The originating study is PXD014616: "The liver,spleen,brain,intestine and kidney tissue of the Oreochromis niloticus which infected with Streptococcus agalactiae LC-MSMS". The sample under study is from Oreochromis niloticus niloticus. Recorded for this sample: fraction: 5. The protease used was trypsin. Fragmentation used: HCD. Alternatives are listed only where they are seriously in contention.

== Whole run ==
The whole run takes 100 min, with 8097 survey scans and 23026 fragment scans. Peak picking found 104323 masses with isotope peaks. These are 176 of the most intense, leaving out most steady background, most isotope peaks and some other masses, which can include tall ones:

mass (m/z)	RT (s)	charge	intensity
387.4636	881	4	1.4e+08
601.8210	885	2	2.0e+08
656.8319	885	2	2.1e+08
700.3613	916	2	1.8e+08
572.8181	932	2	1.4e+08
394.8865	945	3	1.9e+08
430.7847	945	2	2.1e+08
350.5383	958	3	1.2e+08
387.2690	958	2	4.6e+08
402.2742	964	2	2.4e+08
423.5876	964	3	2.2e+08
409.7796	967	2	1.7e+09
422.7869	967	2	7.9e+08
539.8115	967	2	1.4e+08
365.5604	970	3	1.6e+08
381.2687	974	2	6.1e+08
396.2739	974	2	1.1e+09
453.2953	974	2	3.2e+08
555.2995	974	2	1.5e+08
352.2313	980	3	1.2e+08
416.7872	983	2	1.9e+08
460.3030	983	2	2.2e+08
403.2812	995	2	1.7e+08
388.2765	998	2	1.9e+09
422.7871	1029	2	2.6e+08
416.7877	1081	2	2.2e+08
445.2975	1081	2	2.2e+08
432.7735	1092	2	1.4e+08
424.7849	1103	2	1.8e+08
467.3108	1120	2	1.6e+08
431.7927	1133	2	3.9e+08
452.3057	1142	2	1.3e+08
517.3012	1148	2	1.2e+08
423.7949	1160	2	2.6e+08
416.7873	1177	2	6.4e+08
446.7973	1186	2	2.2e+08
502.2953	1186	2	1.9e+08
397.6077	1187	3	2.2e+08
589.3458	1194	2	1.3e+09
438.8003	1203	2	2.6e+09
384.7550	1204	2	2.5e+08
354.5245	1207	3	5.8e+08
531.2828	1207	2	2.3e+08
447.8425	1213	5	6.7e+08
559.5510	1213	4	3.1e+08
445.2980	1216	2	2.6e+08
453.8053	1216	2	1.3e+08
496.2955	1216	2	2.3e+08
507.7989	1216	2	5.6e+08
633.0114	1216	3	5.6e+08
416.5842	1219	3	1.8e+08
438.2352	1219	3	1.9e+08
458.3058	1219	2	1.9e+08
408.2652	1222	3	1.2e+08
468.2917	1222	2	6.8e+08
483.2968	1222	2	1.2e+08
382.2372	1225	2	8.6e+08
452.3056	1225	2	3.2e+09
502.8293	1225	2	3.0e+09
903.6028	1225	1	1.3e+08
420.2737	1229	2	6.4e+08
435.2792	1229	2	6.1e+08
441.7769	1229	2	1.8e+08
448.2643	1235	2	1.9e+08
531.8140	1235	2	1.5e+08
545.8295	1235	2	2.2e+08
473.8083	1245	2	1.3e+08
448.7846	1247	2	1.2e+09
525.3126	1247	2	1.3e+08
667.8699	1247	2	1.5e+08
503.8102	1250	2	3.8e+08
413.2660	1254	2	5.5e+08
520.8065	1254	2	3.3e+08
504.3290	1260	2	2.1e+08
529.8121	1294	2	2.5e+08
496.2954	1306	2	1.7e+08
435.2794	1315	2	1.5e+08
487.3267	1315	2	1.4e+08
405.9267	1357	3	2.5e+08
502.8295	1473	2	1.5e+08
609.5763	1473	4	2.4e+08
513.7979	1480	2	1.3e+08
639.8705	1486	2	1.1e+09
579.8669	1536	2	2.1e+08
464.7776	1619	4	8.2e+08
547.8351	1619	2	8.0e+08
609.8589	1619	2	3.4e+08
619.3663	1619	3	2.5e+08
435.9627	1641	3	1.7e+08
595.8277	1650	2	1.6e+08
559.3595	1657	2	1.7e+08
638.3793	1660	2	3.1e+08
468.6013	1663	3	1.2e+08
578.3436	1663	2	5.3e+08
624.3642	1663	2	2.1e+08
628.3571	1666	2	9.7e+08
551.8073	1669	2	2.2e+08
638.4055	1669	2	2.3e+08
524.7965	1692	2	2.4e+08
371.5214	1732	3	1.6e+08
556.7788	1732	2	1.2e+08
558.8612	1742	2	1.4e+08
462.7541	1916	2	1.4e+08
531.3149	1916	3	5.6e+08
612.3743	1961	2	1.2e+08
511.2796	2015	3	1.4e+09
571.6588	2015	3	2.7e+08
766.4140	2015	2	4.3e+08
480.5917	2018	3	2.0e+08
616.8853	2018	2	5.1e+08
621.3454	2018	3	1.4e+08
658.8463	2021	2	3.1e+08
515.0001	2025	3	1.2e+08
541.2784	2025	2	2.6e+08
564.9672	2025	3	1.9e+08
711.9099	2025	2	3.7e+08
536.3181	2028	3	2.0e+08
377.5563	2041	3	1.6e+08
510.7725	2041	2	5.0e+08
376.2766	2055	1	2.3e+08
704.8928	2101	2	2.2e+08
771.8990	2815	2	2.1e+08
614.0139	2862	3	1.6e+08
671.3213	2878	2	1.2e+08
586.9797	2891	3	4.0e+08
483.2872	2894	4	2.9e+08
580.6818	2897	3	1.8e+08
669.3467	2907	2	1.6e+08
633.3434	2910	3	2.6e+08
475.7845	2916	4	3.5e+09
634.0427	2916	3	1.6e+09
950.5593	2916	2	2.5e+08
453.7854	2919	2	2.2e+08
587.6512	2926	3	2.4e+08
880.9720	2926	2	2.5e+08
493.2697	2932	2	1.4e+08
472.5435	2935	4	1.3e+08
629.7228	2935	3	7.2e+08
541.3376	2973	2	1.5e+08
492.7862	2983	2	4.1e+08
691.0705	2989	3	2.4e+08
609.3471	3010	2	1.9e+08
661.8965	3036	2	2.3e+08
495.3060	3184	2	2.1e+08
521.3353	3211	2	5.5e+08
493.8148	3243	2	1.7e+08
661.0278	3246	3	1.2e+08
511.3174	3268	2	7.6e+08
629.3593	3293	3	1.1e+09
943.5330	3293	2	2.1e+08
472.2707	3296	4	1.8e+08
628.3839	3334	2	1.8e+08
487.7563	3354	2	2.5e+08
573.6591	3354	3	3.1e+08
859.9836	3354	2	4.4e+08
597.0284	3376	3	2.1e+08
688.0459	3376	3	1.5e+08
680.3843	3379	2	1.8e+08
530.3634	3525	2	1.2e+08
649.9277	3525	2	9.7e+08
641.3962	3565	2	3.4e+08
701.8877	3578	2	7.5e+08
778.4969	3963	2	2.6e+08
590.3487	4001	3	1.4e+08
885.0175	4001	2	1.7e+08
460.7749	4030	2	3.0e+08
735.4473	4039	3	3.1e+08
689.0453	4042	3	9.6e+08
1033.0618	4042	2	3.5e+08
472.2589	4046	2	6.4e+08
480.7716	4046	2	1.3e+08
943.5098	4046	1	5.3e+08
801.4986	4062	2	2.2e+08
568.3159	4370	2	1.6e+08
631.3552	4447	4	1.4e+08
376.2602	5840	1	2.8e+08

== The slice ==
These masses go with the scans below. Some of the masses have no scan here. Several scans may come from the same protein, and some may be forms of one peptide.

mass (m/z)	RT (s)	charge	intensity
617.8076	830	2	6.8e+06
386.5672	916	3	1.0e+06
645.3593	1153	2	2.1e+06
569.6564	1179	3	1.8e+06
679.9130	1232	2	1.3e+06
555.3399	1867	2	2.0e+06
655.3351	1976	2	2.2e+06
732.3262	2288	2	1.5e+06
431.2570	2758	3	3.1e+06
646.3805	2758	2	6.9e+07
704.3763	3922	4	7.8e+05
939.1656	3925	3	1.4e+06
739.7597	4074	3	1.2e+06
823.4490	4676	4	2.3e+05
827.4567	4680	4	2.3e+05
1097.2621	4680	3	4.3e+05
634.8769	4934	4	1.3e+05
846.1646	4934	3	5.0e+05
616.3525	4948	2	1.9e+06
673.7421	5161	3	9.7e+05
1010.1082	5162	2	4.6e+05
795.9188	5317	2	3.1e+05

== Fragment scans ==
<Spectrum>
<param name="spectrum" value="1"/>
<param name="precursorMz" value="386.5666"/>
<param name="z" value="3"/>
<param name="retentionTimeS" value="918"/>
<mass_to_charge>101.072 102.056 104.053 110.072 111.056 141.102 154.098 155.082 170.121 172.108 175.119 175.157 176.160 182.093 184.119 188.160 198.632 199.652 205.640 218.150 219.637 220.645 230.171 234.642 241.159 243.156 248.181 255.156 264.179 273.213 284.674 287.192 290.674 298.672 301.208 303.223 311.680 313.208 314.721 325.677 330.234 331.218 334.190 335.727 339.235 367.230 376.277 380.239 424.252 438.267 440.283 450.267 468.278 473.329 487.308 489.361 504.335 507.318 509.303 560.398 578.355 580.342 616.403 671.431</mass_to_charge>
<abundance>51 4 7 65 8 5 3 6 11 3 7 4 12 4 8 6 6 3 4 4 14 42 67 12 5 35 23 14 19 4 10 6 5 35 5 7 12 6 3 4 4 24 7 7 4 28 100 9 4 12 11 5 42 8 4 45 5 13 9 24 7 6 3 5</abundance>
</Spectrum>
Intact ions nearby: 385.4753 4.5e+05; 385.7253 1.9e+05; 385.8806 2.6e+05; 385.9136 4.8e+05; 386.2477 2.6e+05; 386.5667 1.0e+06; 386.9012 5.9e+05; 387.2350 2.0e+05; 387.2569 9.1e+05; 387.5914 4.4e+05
Annotated peaks: 104.053 -> imm. M; 110.072 -> imm. H; 184.119 -> b1++; 219.637 -> b2++; 230.171 -> intact tag; 255.156 -> b3++; 290.674 -> b4++; 339.235 -> a1; 367.230 -> b1; 376.277 -> y1; 438.267 -> b2; 507.318 -> y2; 509.303 -> b3; 578.355 -> y3; 580.342 -> b4
Putative peptide: [+229.1629]-HAAAAMK[+229.1629]
Probability: 0.99
Runners-up: nothing close

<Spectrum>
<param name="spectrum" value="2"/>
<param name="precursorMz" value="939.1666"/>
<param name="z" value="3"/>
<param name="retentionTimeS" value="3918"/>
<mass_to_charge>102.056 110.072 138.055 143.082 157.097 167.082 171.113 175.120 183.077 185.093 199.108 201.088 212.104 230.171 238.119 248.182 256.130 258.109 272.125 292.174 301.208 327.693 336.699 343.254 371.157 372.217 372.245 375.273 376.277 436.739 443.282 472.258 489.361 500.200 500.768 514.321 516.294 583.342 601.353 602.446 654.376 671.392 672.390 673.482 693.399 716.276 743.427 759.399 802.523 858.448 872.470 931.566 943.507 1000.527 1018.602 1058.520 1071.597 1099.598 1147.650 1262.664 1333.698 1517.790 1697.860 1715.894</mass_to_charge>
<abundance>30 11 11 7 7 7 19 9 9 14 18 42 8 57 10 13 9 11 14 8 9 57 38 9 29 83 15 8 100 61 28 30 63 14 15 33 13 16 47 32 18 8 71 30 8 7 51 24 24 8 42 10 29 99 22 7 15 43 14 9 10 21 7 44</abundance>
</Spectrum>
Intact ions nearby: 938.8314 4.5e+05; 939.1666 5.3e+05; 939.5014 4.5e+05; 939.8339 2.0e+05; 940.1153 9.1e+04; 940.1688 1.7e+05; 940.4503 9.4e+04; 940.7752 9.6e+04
Annotated peaks: 102.056 -> imm. E; 143.082 -> AA internal; 157.097 -> GV internal; 167.082 -> PS-H2O internal; 171.113 -> PT-CO internal; 183.077 -> AE-H2O internal; 185.093 -> PS internal; 199.108 -> PT internal; 201.088 -> AE internal; 230.171 -> intact tag; 238.119 -> PSA-H2O internal; 256.130 -> PSA internal; 258.109 -> EAG internal; 272.125 -> AAE internal; 301.208 -> b1; 371.157 -> PSAD internal; 372.245 -> b2; 376.277 -> y1; 443.282 -> b3; 489.361 -> y2; 500.200 -> PSADE internal; 514.321 -> b4; 583.342 -> b5-H2O; 601.353 -> b5; 602.446 -> y3; 654.376 -> b6-H2O; 672.390 -> b6; 673.482 -> y4; 743.427 -> b7; 759.399 -> y12++; 802.523 -> y5; 858.448 -> y14++; 872.470 -> b8; 931.566 -> y6; 943.507 -> b9; 1000.527 -> b10; 1018.602 -> y7; 1071.597 -> a11; 1099.598 -> b11; 1147.650 -> y8; 1262.664 -> y9; 1333.698 -> y10; 1517.790 -> y12; 1715.894 -> y14
Putative peptide: [+229.1629]-AAAASAAEAGVPTPSADESEEALLK[+229.1629] picked at isotope +1
Probability: 0.99
Runners-up: nothing close

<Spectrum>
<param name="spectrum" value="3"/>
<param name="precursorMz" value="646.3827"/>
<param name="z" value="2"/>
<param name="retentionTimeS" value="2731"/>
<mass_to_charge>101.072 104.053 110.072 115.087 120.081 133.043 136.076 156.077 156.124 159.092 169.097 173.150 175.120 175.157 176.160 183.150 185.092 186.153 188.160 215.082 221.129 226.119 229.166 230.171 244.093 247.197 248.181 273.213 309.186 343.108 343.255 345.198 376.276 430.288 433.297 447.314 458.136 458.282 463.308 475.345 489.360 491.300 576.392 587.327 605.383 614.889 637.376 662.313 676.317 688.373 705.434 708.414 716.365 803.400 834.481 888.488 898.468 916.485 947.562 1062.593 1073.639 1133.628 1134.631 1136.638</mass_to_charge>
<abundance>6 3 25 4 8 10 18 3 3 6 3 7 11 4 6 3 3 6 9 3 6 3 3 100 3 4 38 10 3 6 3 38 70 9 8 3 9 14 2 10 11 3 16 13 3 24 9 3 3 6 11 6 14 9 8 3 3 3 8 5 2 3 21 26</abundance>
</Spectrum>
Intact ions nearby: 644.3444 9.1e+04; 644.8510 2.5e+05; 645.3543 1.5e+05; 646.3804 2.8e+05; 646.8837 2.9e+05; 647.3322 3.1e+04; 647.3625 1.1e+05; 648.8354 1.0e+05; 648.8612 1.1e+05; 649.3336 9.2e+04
Annotated peaks: 230.171 -> intact tag; 345.198 -> b1; 376.276 -> y1; 430.288 -> a2; 458.282 -> b2; 489.360 -> y2; 576.392 -> y3; 587.327 -> b3; 637.376 -> precursor-H2O++; 688.373 -> a4; 705.434 -> y4; 716.365 -> b4; 803.400 -> b5; 834.481 -> y5; 888.488 -> a6; 898.468 -> b6-H2O; 916.485 -> b6; 947.562 -> y6
Putative peptide: [+229.1629]-DIEESIK[+229.1629]
Probability: 0.95
Runners-up: nothing close

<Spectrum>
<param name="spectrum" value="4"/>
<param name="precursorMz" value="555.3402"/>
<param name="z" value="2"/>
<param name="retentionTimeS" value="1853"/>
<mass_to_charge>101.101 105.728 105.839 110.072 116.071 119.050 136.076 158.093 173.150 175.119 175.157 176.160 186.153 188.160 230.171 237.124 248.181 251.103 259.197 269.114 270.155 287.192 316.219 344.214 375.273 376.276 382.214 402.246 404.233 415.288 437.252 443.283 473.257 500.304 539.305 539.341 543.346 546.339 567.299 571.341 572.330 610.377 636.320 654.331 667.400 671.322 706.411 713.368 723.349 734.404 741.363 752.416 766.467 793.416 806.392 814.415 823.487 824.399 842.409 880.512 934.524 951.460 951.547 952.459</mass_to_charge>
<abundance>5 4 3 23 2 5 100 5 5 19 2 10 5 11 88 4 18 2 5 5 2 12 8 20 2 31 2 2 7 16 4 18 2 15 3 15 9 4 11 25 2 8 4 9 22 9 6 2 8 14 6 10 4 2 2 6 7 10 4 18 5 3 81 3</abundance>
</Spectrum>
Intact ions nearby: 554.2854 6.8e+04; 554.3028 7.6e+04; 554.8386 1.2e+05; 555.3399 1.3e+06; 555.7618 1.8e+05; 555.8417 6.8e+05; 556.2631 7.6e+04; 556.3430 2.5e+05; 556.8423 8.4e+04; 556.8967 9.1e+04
Annotated peaks: 136.076 -> imm. Y; 230.171 -> intact tag; 259.197 -> a1; 287.192 -> b1; 316.219 -> a2; 344.214 -> b2; 376.276 -> y1; 415.288 -> a3; 443.283 -> b3; 500.304 -> b4; 539.341 -> y2; 543.346 -> a5; 546.339 -> precursor-H2O++; 571.341 -> b5; 610.377 -> y3; 667.400 -> y4; 706.411 -> a6; 734.404 -> b6; 766.467 -> y5; 823.487 -> y6
Putative peptide: [+229.1629]-GGVGAYK[+229.1629]
Probability: 0.99
Runners-up: nothing close

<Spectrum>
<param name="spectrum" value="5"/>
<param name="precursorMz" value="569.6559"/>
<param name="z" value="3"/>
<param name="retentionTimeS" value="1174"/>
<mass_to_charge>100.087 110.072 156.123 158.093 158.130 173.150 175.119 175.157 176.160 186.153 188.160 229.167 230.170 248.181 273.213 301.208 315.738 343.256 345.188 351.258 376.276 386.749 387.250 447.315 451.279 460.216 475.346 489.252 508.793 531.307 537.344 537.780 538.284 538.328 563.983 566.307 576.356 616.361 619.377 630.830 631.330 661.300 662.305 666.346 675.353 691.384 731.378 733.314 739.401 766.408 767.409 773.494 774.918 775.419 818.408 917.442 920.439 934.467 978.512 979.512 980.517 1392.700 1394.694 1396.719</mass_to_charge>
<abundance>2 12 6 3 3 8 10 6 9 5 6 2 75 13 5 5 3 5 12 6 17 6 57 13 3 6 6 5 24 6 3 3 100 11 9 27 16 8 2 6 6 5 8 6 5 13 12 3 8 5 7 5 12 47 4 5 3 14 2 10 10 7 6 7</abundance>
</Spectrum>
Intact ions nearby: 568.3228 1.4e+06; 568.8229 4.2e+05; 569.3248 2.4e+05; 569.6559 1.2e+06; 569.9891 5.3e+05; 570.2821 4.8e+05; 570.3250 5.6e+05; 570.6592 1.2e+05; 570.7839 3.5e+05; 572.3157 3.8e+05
Annotated peaks: 230.170 -> intact tag; 273.213 -> a1; 301.208 -> b1; 376.276 -> y1; 387.250 -> b3++; 447.315 -> y2; 451.279 -> b4++; 508.793 -> b5++; 563.983 -> precursor-NH3+++; 566.307 -> b6++; 576.356 -> y3; 630.830 -> b7++; 631.330 -> b7++ M+1; 666.346 -> b8++; 691.384 -> y4; 773.494 -> b3; 917.442 -> y6-NH3; 934.467 -> y6
Putative peptide: [+229.1629]-AK[+229.1629]DQDDEAK[+229.1629]
Probability: 0.99
Runners-up: nothing close

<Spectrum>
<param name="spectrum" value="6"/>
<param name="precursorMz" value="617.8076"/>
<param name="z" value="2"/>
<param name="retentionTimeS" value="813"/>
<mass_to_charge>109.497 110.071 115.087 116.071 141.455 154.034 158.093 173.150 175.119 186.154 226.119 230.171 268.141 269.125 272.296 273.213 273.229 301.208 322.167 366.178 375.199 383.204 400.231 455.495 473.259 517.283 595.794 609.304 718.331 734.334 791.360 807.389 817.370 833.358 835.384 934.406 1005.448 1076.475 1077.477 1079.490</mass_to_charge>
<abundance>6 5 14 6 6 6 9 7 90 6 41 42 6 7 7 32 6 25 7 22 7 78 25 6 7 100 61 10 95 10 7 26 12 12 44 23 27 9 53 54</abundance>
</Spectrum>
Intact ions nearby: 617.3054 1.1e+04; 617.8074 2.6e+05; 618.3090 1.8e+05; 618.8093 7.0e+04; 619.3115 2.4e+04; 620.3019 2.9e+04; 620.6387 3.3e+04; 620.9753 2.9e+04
Annotated peaks: 158.093 -> y1-NH3; 175.119 -> y1; 226.119 -> PQ internal; 230.171 -> intact tag; 273.213 -> a1; 301.208 -> b1; 383.204 -> y3-NH3; 400.231 -> y3; 517.283 -> b3; 718.331 -> y6; 734.334 -> b5; 807.389 -> a6; 817.370 -> b6-H2O; 833.358 -> y7; 835.384 -> b6; 934.406 -> y8
Putative peptide: [+229.1629]-ATDC[+57.0215]GTPQR
Probability: 0.99
Runners-up: nothing close

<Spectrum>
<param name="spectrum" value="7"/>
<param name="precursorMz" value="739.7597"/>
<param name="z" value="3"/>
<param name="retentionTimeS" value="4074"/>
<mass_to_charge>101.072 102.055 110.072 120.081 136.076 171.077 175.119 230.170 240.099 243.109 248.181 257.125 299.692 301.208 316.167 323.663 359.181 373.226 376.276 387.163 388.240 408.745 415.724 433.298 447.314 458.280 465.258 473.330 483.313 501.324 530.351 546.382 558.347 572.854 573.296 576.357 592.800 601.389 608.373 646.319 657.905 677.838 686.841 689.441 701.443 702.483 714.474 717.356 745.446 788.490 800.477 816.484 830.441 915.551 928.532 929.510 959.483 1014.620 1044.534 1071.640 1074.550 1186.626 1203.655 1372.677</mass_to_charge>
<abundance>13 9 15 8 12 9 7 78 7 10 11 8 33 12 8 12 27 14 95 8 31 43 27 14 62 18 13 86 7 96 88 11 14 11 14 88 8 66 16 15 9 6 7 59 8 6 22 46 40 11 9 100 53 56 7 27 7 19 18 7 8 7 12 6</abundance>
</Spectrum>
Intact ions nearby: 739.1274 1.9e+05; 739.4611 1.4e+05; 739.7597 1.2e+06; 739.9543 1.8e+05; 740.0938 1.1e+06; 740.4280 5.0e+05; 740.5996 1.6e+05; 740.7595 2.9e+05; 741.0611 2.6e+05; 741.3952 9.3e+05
Annotated peaks: 101.072 -> imm. Q; 102.055 -> imm. E; 120.081 -> imm. F; 230.170 -> intact tag; 243.109 -> NQ internal; 257.125 -> QQ internal; 301.208 -> b1; 316.167 -> PFA internal; 376.276 -> y1; 387.163 -> GSNQ internal; 388.240 -> b2; 447.314 -> y2; 473.330 -> a3; 483.313 -> b3-H2O; 501.324 -> b3; 558.347 -> y3-H2O; 576.357 -> y3; 689.441 -> y4; 745.446 -> b5; 788.490 -> a6; 800.477 -> y5-NH3; 816.484 -> b6; 915.551 -> b7; 928.532 -> y6-NH3; 1014.620 -> b8; 1071.640 -> b9; 1186.626 -> y9-NH3; 1203.655 -> y9
Putative peptide: [+229.1629]-ASIPFAVVGSNQQIEAK[+229.1629]
Probability: 0.99
Runners-up: nothing close

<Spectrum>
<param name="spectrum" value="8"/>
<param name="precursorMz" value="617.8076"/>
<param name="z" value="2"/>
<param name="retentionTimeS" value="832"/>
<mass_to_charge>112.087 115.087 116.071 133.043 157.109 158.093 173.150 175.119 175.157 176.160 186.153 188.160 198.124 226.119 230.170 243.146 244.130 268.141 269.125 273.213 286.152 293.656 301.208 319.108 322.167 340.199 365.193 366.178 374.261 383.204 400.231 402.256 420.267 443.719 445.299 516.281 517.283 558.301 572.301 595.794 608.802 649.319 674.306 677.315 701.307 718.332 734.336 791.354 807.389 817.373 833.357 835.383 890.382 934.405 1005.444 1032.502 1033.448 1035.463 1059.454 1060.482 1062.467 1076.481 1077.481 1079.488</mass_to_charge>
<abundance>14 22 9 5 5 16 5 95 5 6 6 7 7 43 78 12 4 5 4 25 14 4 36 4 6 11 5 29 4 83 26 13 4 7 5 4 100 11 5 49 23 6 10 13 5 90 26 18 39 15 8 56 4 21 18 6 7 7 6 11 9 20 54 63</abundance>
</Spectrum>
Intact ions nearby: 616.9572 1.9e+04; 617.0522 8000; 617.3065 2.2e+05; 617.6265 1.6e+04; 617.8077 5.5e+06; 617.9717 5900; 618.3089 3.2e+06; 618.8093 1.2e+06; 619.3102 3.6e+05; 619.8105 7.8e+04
The same precursor as scan 6 and at about the same time. The peaks in common include scan 6's b3, b5, b6, y1, y3, y6, y7 and y8.
Annotated peaks: 112.087 -> imm. R-NH3; 133.043 -> imm. C(cam); 157.109 -> y1-H2O; 158.093 -> y1-NH3; 175.119 -> y1; 198.124 -> PQ-CO internal; 226.119 -> PQ internal; 230.170 -> intact tag; 273.213 -> a1; 286.152 -> y2-NH3; 301.208 -> b1; 319.108 -> C[+57.0215]GT internal; 374.261 -> a2; 383.204 -> y3-NH3; 400.231 -> y3; 402.256 -> b2; 517.283 -> b3; 558.301 -> y5; 608.802 -> precursor-H2O++; 649.319 -> a4; 677.315 -> b4; 701.307 -> y6-NH3; 718.332 -> y6; 734.336 -> b5; 807.389 -> a6; 817.373 -> b6-H2O; 833.357 -> y7; 835.383 -> b6; 934.405 -> y8
Putative peptide: [+229.1629]-ATDC[+57.0215]GTPQR
Probability: 0.99
Runners-up: nothing close

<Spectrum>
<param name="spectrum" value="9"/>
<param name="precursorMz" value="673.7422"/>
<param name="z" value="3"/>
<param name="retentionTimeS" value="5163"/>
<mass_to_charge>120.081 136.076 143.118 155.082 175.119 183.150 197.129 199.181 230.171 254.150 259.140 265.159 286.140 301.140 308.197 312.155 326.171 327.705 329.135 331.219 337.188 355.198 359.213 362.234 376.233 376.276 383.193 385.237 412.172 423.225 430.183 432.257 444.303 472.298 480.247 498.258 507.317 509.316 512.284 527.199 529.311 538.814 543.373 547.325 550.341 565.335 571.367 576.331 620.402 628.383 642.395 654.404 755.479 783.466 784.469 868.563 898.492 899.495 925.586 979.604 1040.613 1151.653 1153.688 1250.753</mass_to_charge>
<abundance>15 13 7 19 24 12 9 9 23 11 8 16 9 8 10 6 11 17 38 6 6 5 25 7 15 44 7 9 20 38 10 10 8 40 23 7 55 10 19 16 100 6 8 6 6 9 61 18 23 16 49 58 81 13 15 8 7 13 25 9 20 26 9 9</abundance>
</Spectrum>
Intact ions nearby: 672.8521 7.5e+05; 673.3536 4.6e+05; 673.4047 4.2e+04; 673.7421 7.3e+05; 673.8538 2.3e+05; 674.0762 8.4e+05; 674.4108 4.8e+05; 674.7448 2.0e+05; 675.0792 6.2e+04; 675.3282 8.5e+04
Annotated peaks: 155.082 -> PG internal; 175.119 -> y1; 230.171 -> intact tag; 254.150 -> PGV internal; 259.140 -> y2-NH3; 265.159 -> y5++; 286.140 -> LDG internal; 308.197 -> PPL internal; 326.171 -> PLD internal; 331.219 -> a1; 355.198 -> PGVT internal; 359.213 -> b1; 383.193 -> PLDG internal; 423.225 -> PPLD internal; 432.257 -> y4; 444.303 -> a2; 472.298 -> b2; 480.247 -> PPLDG internal; 512.284 -> y5-NH3; 529.311 -> y5; 543.373 -> a3; 571.367 -> b3; 642.395 -> y6; 654.404 -> b4-H2O; 755.479 -> y7; 868.563 -> y8; 925.586 -> y9; 979.604 -> b7; 1040.613 -> y10; 1151.653 -> b9; 1153.688 -> y11; 1250.753 -> y12
Putative peptide: [+229.1629]-ELVTPPLDGIILPGVTR
Probability: 0.99
Runners-up: nothing close

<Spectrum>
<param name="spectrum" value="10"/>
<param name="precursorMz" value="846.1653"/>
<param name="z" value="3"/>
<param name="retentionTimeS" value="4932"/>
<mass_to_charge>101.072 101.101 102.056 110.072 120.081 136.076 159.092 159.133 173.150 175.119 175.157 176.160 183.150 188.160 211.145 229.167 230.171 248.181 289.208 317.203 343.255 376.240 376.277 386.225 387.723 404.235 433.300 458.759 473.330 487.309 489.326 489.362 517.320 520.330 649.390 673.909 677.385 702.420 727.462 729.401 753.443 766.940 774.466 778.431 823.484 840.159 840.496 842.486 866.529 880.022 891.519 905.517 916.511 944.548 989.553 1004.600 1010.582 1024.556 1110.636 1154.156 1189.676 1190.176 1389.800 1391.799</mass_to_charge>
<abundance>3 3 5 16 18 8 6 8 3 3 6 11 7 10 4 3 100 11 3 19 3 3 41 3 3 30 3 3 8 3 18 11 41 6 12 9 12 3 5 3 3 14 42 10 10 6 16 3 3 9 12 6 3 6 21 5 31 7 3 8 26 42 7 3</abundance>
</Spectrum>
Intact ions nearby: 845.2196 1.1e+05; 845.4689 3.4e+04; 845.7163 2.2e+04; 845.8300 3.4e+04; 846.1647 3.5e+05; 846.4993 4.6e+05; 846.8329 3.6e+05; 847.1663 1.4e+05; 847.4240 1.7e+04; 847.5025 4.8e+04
Annotated peaks: 102.056 -> imm. E; 120.081 -> imm. F; 183.150 -> LP-CO internal; 211.145 -> LP internal; 230.171 -> intact tag; 289.208 -> a1; 317.203 -> b1; 376.240 -> a2; 376.277 -> y1; 386.225 -> b2-H2O; 404.235 -> b2; 489.326 -> a3; 489.362 -> y2; 517.320 -> b3; 649.390 -> y3; 673.909 -> b8++; 677.385 -> FDK[+229.1629]G internal; 702.420 -> b9++; 727.462 -> b5; 766.940 -> b10++; 774.466 -> y9++; 778.431 -> y4; 823.484 -> b11++; 840.159 -> precursor-H2O+++; 840.496 -> precursor-NH3+++; 880.022 -> b12++; 891.519 -> y5; 905.517 -> y11++; 944.548 -> b13++; 989.553 -> b7; 1004.600 -> y6; 1010.582 -> y13++; 1024.556 -> b14++; 1110.636 -> y15++
Putative peptide: [+229.1629]-SSLPLFDK[+229.1629]GELLEC[+57.0215]IK[+229.1629]
Probability: 0.99
Runners-up: nothing close

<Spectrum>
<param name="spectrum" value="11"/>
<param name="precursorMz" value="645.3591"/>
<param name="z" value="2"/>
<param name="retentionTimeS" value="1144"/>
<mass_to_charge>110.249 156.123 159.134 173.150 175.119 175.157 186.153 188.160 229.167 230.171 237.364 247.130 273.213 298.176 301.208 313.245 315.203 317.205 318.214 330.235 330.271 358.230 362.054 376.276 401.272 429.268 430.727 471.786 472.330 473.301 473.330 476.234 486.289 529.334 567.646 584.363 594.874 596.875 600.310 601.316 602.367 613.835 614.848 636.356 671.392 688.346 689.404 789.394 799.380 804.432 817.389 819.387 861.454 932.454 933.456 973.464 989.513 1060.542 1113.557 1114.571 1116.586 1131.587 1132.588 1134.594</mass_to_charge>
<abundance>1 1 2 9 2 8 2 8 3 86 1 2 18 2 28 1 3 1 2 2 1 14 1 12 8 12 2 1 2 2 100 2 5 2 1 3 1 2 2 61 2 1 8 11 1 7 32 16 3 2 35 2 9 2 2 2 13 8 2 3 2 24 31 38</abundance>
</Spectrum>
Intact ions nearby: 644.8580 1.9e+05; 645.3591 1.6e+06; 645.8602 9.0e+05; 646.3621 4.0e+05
Annotated peaks: 230.171 -> intact tag; 273.213 -> a1; 301.208 -> b1; 376.276 -> y1; 473.330 -> y2; 486.289 -> b3; 584.363 -> y3-H2O; 601.316 -> b4; 602.367 -> y3; 636.356 -> precursor-H2O++; 671.392 -> y4-H2O; 688.346 -> b5; 689.404 -> y4; 789.394 -> a6; 799.380 -> b6-H2O; 804.432 -> y5; 817.389 -> b6; 989.513 -> y7
Putative peptide: [+229.1629]-AANDSEPK[+229.1629]
Probability: 0.60
Runners-up: anything else (confidence 0.40)

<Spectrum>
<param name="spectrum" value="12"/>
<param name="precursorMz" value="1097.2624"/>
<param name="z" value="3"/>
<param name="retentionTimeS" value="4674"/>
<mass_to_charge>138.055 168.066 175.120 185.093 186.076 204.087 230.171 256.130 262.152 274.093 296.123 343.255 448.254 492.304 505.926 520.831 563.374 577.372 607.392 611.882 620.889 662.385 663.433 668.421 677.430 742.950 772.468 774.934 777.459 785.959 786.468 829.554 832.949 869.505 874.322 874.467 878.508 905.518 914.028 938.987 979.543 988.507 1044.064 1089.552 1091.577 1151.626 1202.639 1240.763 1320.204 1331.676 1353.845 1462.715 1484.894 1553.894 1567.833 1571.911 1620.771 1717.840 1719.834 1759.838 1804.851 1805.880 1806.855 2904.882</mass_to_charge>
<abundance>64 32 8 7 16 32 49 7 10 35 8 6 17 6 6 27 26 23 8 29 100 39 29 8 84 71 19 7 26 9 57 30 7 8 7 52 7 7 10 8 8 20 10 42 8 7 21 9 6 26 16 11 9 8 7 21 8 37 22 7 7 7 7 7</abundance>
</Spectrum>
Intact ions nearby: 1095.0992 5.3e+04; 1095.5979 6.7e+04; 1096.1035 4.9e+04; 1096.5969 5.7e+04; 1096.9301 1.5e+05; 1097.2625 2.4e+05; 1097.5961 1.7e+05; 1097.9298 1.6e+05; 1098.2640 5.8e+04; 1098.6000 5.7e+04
Annotated peaks: 175.120 -> y1; 185.093 -> SP internal; 230.171 -> intact tag; 256.130 -> PSA internal; 262.152 -> y2; 343.255 -> b1; 448.254 -> y4; 520.831 -> b5++; 577.372 -> b6++; 611.882 -> b7-H2O++; 620.889 -> b7++; 662.385 -> y6; 668.421 -> b8-H2O++; 677.430 -> b8++; 742.950 -> b9++; 777.459 -> b10-H2O++; 786.468 -> b10++; 829.554 -> b3; 869.505 -> b12-H2O++; 874.467 -> y8; 878.508 -> b12++; 905.518 -> b13-NH3++; 914.028 -> b13++; 979.543 -> b14++; 988.507 -> y9; 1044.064 -> b15++; 1089.552 -> y10; 1202.639 -> y11; 1240.763 -> b7; 1331.676 -> y12; 1353.845 -> b8; 1462.715 -> y13; 1484.894 -> b9; 1553.894 -> b10-H2O; 1571.911 -> b10; 1620.771 -> y15; 1717.840 -> y16; 1804.851 -> y17
Putative peptide: [+229.1629]-LEK[+229.1629]PNISLMSPSAMELTNPDTISVSR picked at isotope +1
Probability: 0.99
Runners-up: nothing close

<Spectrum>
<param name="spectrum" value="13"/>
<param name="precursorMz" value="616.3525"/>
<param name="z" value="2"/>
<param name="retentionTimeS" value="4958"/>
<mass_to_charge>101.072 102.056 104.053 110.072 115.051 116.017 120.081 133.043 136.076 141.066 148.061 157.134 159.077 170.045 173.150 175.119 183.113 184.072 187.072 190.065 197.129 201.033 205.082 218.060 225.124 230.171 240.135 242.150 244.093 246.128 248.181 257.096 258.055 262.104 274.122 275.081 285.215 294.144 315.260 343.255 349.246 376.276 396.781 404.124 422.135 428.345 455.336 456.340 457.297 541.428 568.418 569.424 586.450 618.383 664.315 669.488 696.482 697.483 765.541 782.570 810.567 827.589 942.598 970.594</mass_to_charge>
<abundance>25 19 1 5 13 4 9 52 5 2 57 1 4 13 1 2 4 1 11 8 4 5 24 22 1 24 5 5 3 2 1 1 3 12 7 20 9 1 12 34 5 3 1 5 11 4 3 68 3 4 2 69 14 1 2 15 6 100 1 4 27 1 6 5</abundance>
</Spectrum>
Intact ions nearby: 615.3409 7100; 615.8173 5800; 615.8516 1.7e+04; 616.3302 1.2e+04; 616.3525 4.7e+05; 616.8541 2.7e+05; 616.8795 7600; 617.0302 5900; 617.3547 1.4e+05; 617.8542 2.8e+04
Annotated peaks: 101.072 -> imm. Q; 102.056 -> imm. E; 115.051 -> GG internal; 133.043 -> imm. C(cam); 148.061 -> y1; 187.072 -> y2-H2O; 190.065 -> C[+57.0215]G-CO internal; 205.082 -> y2; 218.060 -> C[+57.0215]G internal; 230.171 -> intact tag; 242.150 -> LQ internal; 244.093 -> y3-H2O; 246.128 -> LC[+57.0215]-CO internal; 262.104 -> y3; 274.122 -> LC[+57.0215] internal; 275.081 -> C[+57.0215]GG internal; 315.260 -> a1; 343.255 -> b1; 404.124 -> y4-H2O; 422.135 -> y4; 428.345 -> a2; 456.340 -> b2; 541.428 -> a3; 569.424 -> b3; 669.488 -> a4; 697.483 -> b4; 782.570 -> a5; 810.567 -> b5; 942.598 -> a6; 970.594 -> b6
Putative peptide: [+229.1629]-ILLQLC[+57.0215]GGE
Probability: 0.99
Runners-up: nothing close

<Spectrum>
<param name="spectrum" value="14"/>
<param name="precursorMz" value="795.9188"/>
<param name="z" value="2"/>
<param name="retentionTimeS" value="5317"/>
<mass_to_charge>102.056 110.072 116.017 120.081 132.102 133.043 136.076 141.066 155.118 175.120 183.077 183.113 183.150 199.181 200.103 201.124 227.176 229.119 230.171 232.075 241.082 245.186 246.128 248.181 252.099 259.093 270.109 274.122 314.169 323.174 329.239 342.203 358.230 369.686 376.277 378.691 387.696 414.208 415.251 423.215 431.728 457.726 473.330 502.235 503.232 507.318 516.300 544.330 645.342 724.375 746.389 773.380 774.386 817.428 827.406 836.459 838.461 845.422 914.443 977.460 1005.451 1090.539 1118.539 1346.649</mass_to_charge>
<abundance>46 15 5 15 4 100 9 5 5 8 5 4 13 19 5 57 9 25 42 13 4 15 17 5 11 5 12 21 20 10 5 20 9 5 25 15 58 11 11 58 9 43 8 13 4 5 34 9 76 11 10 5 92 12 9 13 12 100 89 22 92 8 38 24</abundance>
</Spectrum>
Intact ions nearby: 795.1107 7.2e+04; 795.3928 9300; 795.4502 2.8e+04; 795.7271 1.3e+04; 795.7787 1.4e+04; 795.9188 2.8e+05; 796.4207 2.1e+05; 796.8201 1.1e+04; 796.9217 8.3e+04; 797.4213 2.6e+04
Annotated peaks: 102.056 -> imm. E; 132.102 -> y1; 133.043 -> imm. C(cam); 227.176 -> y2-H2O; 230.171 -> intact tag; 245.186 -> y2; 342.203 -> y3-H2O; 358.230 -> b2; 415.251 -> b3; 502.235 -> C[+57.0215]LID internal; 516.300 -> b4; 645.342 -> b5; 746.389 -> a6; 774.386 -> b6; 817.428 -> a7; 827.406 -> b7-H2O; 845.422 -> b7; 977.460 -> a8; 1005.451 -> b8; 1090.539 -> a9; 1118.539 -> b9; 1346.649 -> b11
Putative peptide: [+229.1629]-GAGTEEAC[+57.0215]LIDIL
Probability: 0.99
Runners-up: nothing close

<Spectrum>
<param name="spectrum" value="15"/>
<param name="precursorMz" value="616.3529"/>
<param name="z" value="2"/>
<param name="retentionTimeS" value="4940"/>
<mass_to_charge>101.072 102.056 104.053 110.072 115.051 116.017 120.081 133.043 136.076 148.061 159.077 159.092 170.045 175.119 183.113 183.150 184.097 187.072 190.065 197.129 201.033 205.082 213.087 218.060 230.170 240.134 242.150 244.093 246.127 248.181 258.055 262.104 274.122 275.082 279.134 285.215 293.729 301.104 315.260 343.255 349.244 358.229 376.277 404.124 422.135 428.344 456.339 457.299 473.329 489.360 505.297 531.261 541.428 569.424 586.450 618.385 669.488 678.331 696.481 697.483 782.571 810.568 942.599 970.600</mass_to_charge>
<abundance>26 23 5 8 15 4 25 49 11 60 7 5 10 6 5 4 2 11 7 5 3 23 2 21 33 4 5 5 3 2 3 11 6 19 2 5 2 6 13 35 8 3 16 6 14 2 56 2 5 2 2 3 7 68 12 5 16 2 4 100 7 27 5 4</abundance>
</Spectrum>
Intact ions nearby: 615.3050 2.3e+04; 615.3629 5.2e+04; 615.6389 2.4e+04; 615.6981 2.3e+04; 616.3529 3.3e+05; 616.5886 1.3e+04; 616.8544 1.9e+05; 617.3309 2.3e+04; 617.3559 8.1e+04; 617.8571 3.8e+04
The same precursor as scan 13 and at about the same time. Recurring here: that scan's b3, b4, b5, b6, y1, y2, y3 and y4.
Annotated peaks: 101.072 -> imm. Q; 102.056 -> imm. E; 115.051 -> GG internal; 133.043 -> imm. C(cam); 148.061 -> y1; 187.072 -> y2-H2O; 190.065 -> C[+57.0215]G-CO internal; 205.082 -> y2; 218.060 -> C[+57.0215]G internal; 230.170 -> intact tag; 242.150 -> LQ internal; 244.093 -> y3-H2O; 246.127 -> LC[+57.0215]-CO internal; 262.104 -> y3; 274.122 -> LC[+57.0215] internal; 275.082 -> C[+57.0215]GG internal; 315.260 -> a1; 343.255 -> b1; 404.124 -> y4-H2O; 422.135 -> y4; 428.344 -> a2; 456.339 -> b2; 541.428 -> a3; 569.424 -> b3; 669.488 -> a4; 697.483 -> b4; 782.571 -> a5; 810.568 -> b5; 942.599 -> a6; 970.600 -> b6
Putative peptide: [+229.1629]-ILLQLC[+57.0215]GGE
Probability: 0.99
Runners-up: nothing close

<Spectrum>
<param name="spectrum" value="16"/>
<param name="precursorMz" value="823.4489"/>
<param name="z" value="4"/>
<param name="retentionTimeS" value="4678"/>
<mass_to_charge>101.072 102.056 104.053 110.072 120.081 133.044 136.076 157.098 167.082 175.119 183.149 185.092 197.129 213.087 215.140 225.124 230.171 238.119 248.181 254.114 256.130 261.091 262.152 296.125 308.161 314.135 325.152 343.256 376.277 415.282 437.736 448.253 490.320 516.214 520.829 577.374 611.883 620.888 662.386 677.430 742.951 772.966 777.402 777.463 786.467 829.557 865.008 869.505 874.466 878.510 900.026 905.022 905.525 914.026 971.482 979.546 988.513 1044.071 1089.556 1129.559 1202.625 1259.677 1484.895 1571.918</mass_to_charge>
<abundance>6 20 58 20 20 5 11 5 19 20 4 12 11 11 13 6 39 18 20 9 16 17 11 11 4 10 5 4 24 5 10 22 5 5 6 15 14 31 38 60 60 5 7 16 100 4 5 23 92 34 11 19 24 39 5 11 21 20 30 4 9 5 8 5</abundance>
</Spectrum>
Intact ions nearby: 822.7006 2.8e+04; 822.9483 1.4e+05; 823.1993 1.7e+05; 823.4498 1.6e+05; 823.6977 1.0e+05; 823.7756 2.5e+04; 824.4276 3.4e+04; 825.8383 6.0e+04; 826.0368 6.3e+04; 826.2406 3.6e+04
Annotated peaks: 102.056 -> imm. E; 104.053 -> imm. M; 157.098 -> SP-CO internal; 167.082 -> SP-H2O internal; 175.119 -> y1; 185.092 -> SP internal; 197.129 -> LT-H2O internal; 213.087 -> PD internal; 215.140 -> LT internal; 230.171 -> intact tag; 238.119 -> PSA-H2O internal; 256.130 -> PSA internal; 261.091 -> ME internal; 262.152 -> y2; 296.125 -> PDT-H2O internal; 314.135 -> PDT internal; 343.256 -> b1; 415.282 -> b3++; 437.736 -> y8++; 448.253 -> y4; 516.214 -> PSAME internal; 520.829 -> b5++; 577.374 -> b6++; 611.883 -> b7-H2O++; 620.888 -> b7++; 662.386 -> y6; 677.430 -> b8++; 742.951 -> b9++; 777.463 -> b10-H2O++; 786.467 -> b10++; 829.557 -> b3; 869.505 -> b12-H2O++; 874.466 -> y8; 878.510 -> b12++; 905.022 -> b13-H2O++; 905.525 -> b13-H2O++ M+1; 914.026 -> b13++; 971.482 -> y9-NH3; 979.546 -> b14++; 988.513 -> y9; 1044.071 -> b15++; 1089.556 -> y10; 1484.895 -> b9; 1571.918 -> b10
Putative peptide: [+229.1629]-LEK[+229.1629]PNISLMSPSAMELTNPDTISVSR picked at isotope +2
Probability: 0.99
Runners-up: nothing close

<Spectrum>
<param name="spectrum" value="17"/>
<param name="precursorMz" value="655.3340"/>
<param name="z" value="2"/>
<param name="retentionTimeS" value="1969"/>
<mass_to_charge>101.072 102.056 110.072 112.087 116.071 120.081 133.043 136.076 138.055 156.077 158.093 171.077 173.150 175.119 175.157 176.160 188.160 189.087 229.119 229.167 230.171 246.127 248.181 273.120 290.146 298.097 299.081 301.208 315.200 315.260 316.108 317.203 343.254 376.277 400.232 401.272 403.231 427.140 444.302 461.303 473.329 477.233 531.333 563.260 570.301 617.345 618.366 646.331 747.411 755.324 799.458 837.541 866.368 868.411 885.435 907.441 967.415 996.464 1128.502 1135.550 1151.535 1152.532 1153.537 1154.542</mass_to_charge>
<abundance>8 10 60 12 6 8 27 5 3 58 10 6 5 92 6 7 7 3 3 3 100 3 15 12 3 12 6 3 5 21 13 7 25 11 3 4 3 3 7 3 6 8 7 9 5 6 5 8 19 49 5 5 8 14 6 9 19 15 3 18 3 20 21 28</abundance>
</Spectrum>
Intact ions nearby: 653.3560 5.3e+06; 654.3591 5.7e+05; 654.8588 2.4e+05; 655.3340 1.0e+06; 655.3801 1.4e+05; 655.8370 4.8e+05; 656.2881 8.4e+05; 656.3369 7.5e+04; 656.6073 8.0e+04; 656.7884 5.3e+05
Annotated peaks: 102.056 -> imm. E; 112.087 -> imm. R-NH3; 133.043 -> imm. C(cam); 158.093 -> y1-NH3; 175.119 -> y1; 230.171 -> intact tag; 273.120 -> y2-NH3; 290.146 -> y2; 315.260 -> a1; 343.254 -> b1; 403.231 -> y3; 444.302 -> b2; 531.333 -> b3; 563.260 -> y4; 618.366 -> b4; 646.331 -> precursor-H2O++; 747.411 -> b5; 866.368 -> y7; 907.441 -> b6; 967.415 -> y8; 1135.550 -> b8
Putative peptide: [+229.1629]-ITSSEC[+57.0215]IDR
Probability: 0.99
Runners-up: nothing close

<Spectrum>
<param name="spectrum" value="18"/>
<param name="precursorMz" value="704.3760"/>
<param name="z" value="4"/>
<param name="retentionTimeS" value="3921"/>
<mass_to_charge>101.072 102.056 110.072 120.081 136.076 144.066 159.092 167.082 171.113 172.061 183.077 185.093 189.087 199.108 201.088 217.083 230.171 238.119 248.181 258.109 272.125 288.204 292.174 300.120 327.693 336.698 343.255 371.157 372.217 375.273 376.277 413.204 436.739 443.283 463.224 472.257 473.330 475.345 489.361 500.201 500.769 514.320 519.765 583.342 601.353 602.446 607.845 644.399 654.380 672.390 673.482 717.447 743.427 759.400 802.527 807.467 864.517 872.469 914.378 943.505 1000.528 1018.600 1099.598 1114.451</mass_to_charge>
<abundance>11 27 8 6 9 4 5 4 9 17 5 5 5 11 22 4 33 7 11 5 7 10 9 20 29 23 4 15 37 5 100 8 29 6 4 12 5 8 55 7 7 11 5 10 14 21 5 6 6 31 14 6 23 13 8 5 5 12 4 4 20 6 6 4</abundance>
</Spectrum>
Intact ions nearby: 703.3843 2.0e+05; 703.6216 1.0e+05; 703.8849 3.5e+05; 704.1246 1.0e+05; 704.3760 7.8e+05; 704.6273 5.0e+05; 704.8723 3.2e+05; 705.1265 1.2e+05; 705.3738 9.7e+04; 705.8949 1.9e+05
Annotated peaks: 102.056 -> imm. E; 167.082 -> PS-H2O internal; 171.113 -> PT-CO internal; 183.077 -> AE-H2O internal; 185.093 -> PS internal; 189.087 -> ES-CO internal; 199.108 -> PT internal; 201.088 -> AE internal; 217.083 -> ES internal; 230.171 -> intact tag; 258.109 -> EAG internal; 272.125 -> AAE internal; 371.157 -> PSAD internal; 376.277 -> y1; 443.283 -> b3; 489.361 -> y2; 500.201 -> PSADE internal; 514.320 -> b4; 583.342 -> b5-H2O; 601.353 -> b5; 602.446 -> y3; 654.380 -> b6-H2O; 672.390 -> b6; 673.482 -> y4; 743.427 -> b7; 759.400 -> y12++; 802.527 -> y5; 872.469 -> b8; 943.505 -> b9; 1000.528 -> b10; 1018.600 -> y7; 1099.598 -> b11
Putative peptide: [+229.1629]-AAAASAAEAGVPTPSADESEEALLK[+229.1629]
Probability: 0.99
Runners-up: nothing close

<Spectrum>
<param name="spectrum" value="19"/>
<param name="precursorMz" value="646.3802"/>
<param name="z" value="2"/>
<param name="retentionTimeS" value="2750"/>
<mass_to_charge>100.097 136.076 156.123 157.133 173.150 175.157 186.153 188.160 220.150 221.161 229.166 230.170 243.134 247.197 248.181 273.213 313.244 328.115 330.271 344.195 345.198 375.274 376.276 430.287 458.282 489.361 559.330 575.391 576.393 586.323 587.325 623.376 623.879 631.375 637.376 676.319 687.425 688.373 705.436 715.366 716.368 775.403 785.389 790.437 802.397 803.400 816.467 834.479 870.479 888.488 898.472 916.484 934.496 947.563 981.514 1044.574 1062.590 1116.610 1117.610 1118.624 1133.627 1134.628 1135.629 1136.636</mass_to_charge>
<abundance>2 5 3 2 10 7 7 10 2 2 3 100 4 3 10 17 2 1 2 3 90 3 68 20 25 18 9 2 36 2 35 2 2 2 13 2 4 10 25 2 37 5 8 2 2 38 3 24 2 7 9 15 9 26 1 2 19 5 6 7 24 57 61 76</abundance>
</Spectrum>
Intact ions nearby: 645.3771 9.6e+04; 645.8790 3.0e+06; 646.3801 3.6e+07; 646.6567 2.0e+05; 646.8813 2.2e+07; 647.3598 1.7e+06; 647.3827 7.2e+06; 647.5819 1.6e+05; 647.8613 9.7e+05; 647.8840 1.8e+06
Same precursor as scan 3 and at about the same time. The peaks in common include scan 3's b5, b6, y1, y2, y3, y4, y5 and y6.
Annotated peaks: 230.170 -> intact tag; 243.134 -> IE internal; 345.198 -> b1; 376.276 -> y1; 430.287 -> a2; 458.282 -> b2; 489.361 -> y2; 559.330 -> a3; 576.393 -> y3; 587.325 -> b3; 637.376 -> precursor-H2O++; 687.425 -> y4-H2O; 688.373 -> a4; 705.436 -> y4; 716.368 -> b4; 775.403 -> a5; 785.389 -> b5-H2O; 803.400 -> b5; 816.467 -> y5-H2O; 834.479 -> y5; 888.488 -> a6; 898.472 -> b6-H2O; 916.484 -> b6; 947.563 -> y6
Putative peptide: [+229.1629]-DIEESIK[+229.1629]
Probability: 0.95
Runners-up: nothing close

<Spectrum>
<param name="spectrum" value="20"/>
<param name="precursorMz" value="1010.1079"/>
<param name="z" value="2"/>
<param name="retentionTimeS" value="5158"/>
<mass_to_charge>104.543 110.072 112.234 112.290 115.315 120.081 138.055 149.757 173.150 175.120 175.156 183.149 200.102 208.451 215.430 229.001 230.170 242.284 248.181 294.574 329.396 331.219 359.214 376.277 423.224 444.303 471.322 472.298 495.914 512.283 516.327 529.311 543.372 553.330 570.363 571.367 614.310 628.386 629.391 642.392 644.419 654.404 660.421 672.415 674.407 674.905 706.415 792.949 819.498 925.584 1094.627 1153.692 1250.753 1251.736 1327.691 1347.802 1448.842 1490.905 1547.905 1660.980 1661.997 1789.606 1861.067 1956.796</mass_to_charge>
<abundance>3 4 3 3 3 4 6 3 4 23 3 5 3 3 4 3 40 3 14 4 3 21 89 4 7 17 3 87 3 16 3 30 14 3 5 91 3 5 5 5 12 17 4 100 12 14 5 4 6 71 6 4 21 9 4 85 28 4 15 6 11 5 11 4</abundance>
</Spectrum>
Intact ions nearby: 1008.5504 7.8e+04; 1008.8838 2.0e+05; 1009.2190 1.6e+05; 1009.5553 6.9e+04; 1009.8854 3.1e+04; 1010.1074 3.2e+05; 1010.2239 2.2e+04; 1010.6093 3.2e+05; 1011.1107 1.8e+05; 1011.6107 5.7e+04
The same neutral mass as scan 9, at another charge and at about the same time. Shared peaks include that scan's b2, b3, y1, y5, y6, y9, y11 and y12.
Annotated peaks: 175.120 -> y1; 230.170 -> intact tag; 331.219 -> a1; 359.214 -> b1; 423.224 -> PPLD internal; 444.303 -> a2; 472.298 -> b2; 512.283 -> y5-NH3; 529.311 -> y5; 543.372 -> a3; 571.367 -> b3; 642.392 -> y6; 644.419 -> a4; 654.404 -> b4-H2O; 672.415 -> b4; 674.407 -> y13++; 674.905 -> y13++ M+1; 925.584 -> y9; 1094.627 -> b8; 1153.692 -> y11; 1250.753 -> y12; 1347.802 -> y13; 1448.842 -> y14; 1490.905 -> b12; 1547.905 -> y15
Putative peptide: [+229.1629]-ELVTPPLDGIILPGVTR
Probability: 0.99
Runners-up: nothing close

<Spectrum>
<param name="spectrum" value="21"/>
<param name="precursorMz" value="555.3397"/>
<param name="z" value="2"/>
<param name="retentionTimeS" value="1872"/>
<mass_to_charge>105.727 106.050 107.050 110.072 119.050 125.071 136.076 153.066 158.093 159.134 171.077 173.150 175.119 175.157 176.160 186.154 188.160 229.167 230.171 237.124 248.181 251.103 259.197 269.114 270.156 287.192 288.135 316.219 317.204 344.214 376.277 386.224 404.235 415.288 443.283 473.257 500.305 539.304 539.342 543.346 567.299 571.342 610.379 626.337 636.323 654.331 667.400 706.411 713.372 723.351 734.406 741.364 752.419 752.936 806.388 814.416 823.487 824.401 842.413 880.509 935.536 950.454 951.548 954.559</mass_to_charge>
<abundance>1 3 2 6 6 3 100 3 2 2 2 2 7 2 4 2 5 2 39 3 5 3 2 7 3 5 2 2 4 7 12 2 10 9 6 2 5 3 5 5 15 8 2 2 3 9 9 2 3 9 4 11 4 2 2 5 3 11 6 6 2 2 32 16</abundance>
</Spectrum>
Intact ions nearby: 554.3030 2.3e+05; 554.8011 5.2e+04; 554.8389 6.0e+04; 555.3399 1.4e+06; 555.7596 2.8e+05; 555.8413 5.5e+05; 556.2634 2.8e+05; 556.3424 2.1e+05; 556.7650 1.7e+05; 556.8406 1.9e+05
The same precursor as scan 4 and at about the same time. Recurring here: scan 4's b4, b5, b6, y1, y2, y3, y4 and y6.
Annotated peaks: 136.076 -> imm. Y; 230.171 -> intact tag; 259.197 -> a1; 287.192 -> b1; 316.219 -> a2; 344.214 -> b2; 376.277 -> y1; 415.288 -> a3; 443.283 -> b3; 500.305 -> b4; 539.342 -> y2; 543.346 -> a5; 571.342 -> b5; 610.379 -> y3; 667.400 -> y4; 706.411 -> a6; 734.406 -> b6; 823.487 -> y6
Putative peptide: [+229.1629]-GGVGAYK[+229.1629]
Probability: 0.99
Runners-up: nothing close

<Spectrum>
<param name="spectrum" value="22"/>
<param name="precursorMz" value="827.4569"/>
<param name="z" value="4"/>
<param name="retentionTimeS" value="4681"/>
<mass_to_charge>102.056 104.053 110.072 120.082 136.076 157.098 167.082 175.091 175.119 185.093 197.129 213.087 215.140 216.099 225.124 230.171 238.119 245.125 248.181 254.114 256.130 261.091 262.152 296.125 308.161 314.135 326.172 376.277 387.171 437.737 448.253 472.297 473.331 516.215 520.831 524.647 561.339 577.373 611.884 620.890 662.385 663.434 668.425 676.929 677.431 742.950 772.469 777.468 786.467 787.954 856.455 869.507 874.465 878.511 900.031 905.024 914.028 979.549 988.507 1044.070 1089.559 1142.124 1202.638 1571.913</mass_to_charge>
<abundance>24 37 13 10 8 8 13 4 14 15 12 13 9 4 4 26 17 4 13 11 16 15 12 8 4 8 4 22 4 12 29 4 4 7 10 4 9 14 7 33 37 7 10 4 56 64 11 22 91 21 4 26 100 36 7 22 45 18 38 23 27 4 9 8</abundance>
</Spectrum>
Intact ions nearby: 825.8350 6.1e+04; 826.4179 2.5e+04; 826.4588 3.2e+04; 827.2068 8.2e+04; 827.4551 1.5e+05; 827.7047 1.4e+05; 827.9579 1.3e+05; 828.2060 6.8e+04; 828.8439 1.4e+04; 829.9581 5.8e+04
Annotated peaks: 102.056 -> imm. E; 104.053 -> imm. M; 157.098 -> SP-CO internal; 167.082 -> SP-H2O internal; 175.119 -> y1; 185.093 -> SP internal; 197.129 -> LT-H2O internal; 213.087 -> PD internal; 215.140 -> LT internal; 216.099 -> TN internal; 230.171 -> intact tag; 238.119 -> PSA-H2O internal; 245.125 -> y2-NH3; 256.130 -> PSA internal; 262.152 -> y2; 296.125 -> PDT-H2O internal; 314.135 -> PDT internal; 437.737 -> y8++; 448.253 -> y4; 472.297 -> b2; 520.831 -> b5++; 561.339 -> y5; 577.373 -> b6++; 611.884 -> b7-H2O++; 620.890 -> b7++; 662.385 -> y6; 668.425 -> b8-H2O++; 677.431 -> b8++; 742.950 -> b9++; 777.468 -> b10-H2O++; 786.467 -> b10++; 856.455 -> y8-H2O; 869.507 -> b12-H2O++; 874.465 -> y8; 878.511 -> b12++; 905.024 -> b13-H2O++; 914.028 -> b13++; 988.507 -> y9; 1089.559 -> y10; 1202.638 -> y11
Putative peptide: [+229.1629]-LEK[+229.1629]PNISLMSPSAM[+15.9949]ELTNPDTISVSR picked at isotope +2
Probability: 0.90
Runners-up: nothing close

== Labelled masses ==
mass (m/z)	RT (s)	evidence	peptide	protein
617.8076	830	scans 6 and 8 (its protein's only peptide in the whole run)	[+229.1629]-ATDC[+57.0215]GTPQR	Soluble scavenger receptor cysteine-rich domain-containing protein SSC5D (I3KDX6) (rests on one peptide)
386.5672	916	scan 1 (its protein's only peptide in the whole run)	[+229.1629]-HAAAAMK[+229.1629]	dido1 (rests on one peptide)
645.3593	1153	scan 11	[+229.1629]-AANDSEPK[+229.1629] (uncertain)	-
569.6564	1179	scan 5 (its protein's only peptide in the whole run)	[+229.1629]-AK[+229.1629]DQDDEAK[+229.1629]	cfdp1 (rests on one peptide)
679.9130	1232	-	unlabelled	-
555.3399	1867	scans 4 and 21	[+229.1629]-GGVGAYK[+229.1629]	BCAT2
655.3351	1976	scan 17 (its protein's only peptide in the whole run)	[+229.1629]-ITSSEC[+57.0215]IDR	C-type lectin domain-containing protein (I3KXJ5) (rests on one peptide)
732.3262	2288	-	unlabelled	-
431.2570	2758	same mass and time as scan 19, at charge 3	[+229.1629]-DIEESIK[+229.1629]	ANXA4
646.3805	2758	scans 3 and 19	[+229.1629]-DIEESIK[+229.1629]	ANXA4
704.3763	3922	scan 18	[+229.1629]-AAAASAAEAGVPTPSADESEEALLK[+229.1629]	PSMD4
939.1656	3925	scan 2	[+229.1629]-AAAASAAEAGVPTPSADESEEALLK[+229.1629] picked at isotope +1	PSMD4
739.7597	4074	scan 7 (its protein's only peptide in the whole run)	[+229.1629]-ASIPFAVVGSNQQIEAK[+229.1629]	SEPTIN2 (rests on one peptide)
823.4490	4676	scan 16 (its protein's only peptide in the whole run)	[+229.1629]-LEK[+229.1629]PNISLMSPSAMELTNPDTISVSR picked at isotope +2	Soluble scavenger receptor cysteine-rich domain-containing protein SSC5D (I3KDX6) (rests on one peptide)
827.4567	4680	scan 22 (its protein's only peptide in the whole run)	[+229.1629]-LEK[+229.1629]PNISLMSPSAM[+15.9949]ELTNPDTISVSR picked at isotope +2	Soluble scavenger receptor cysteine-rich domain-containing protein SSC5D (I3KDX6) (rests on one peptide)
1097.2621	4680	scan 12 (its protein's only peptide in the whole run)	[+229.1629]-LEK[+229.1629]PNISLMSPSAMELTNPDTISVSR picked at isotope +1	Soluble scavenger receptor cysteine-rich domain-containing protein SSC5D (I3KDX6) (rests on one peptide)
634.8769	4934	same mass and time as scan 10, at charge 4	[+229.1629]-SSLPLFDK[+229.1629]GELLEC[+57.0215]IK[+229.1629]	BCAT2
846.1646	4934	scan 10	[+229.1629]-SSLPLFDK[+229.1629]GELLEC[+57.0215]IK[+229.1629]	BCAT2
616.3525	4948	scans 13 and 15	[+229.1629]-ILLQLC[+57.0215]GGE	ANXA4
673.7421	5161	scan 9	[+229.1629]-ELVTPPLDGIILPGVTR	BCAT2
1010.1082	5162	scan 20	[+229.1629]-ELVTPPLDGIILPGVTR	BCAT2
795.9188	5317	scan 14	[+229.1629]-GAGTEEAC[+57.0215]LIDIL	ANXA4

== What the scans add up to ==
- Scans 3, 13, 14, 15 and 19: 3 peptides of Annexin (ANXA4, I3J673). These scans cover residues 103-115, 221-227 and 312-320 of its 320 residues.
- Scans 4, 9, 10, 20 and 21: 3 peptides of Branched-chain-amino-acid aminotransferase (BCAT2, A0A669BPI0). These scans cover residues 153-168, 242-248 and 301-317 of its 412 residues.
- Scans 6, 8, 12, 16 and 22: 2 peptides of Soluble scavenger receptor cysteine-rich domain-containing protein SSC5D (LOC102083301, I3KDX6). These scans cover residues 474-482 and 1043-1068 of its 1152 residues.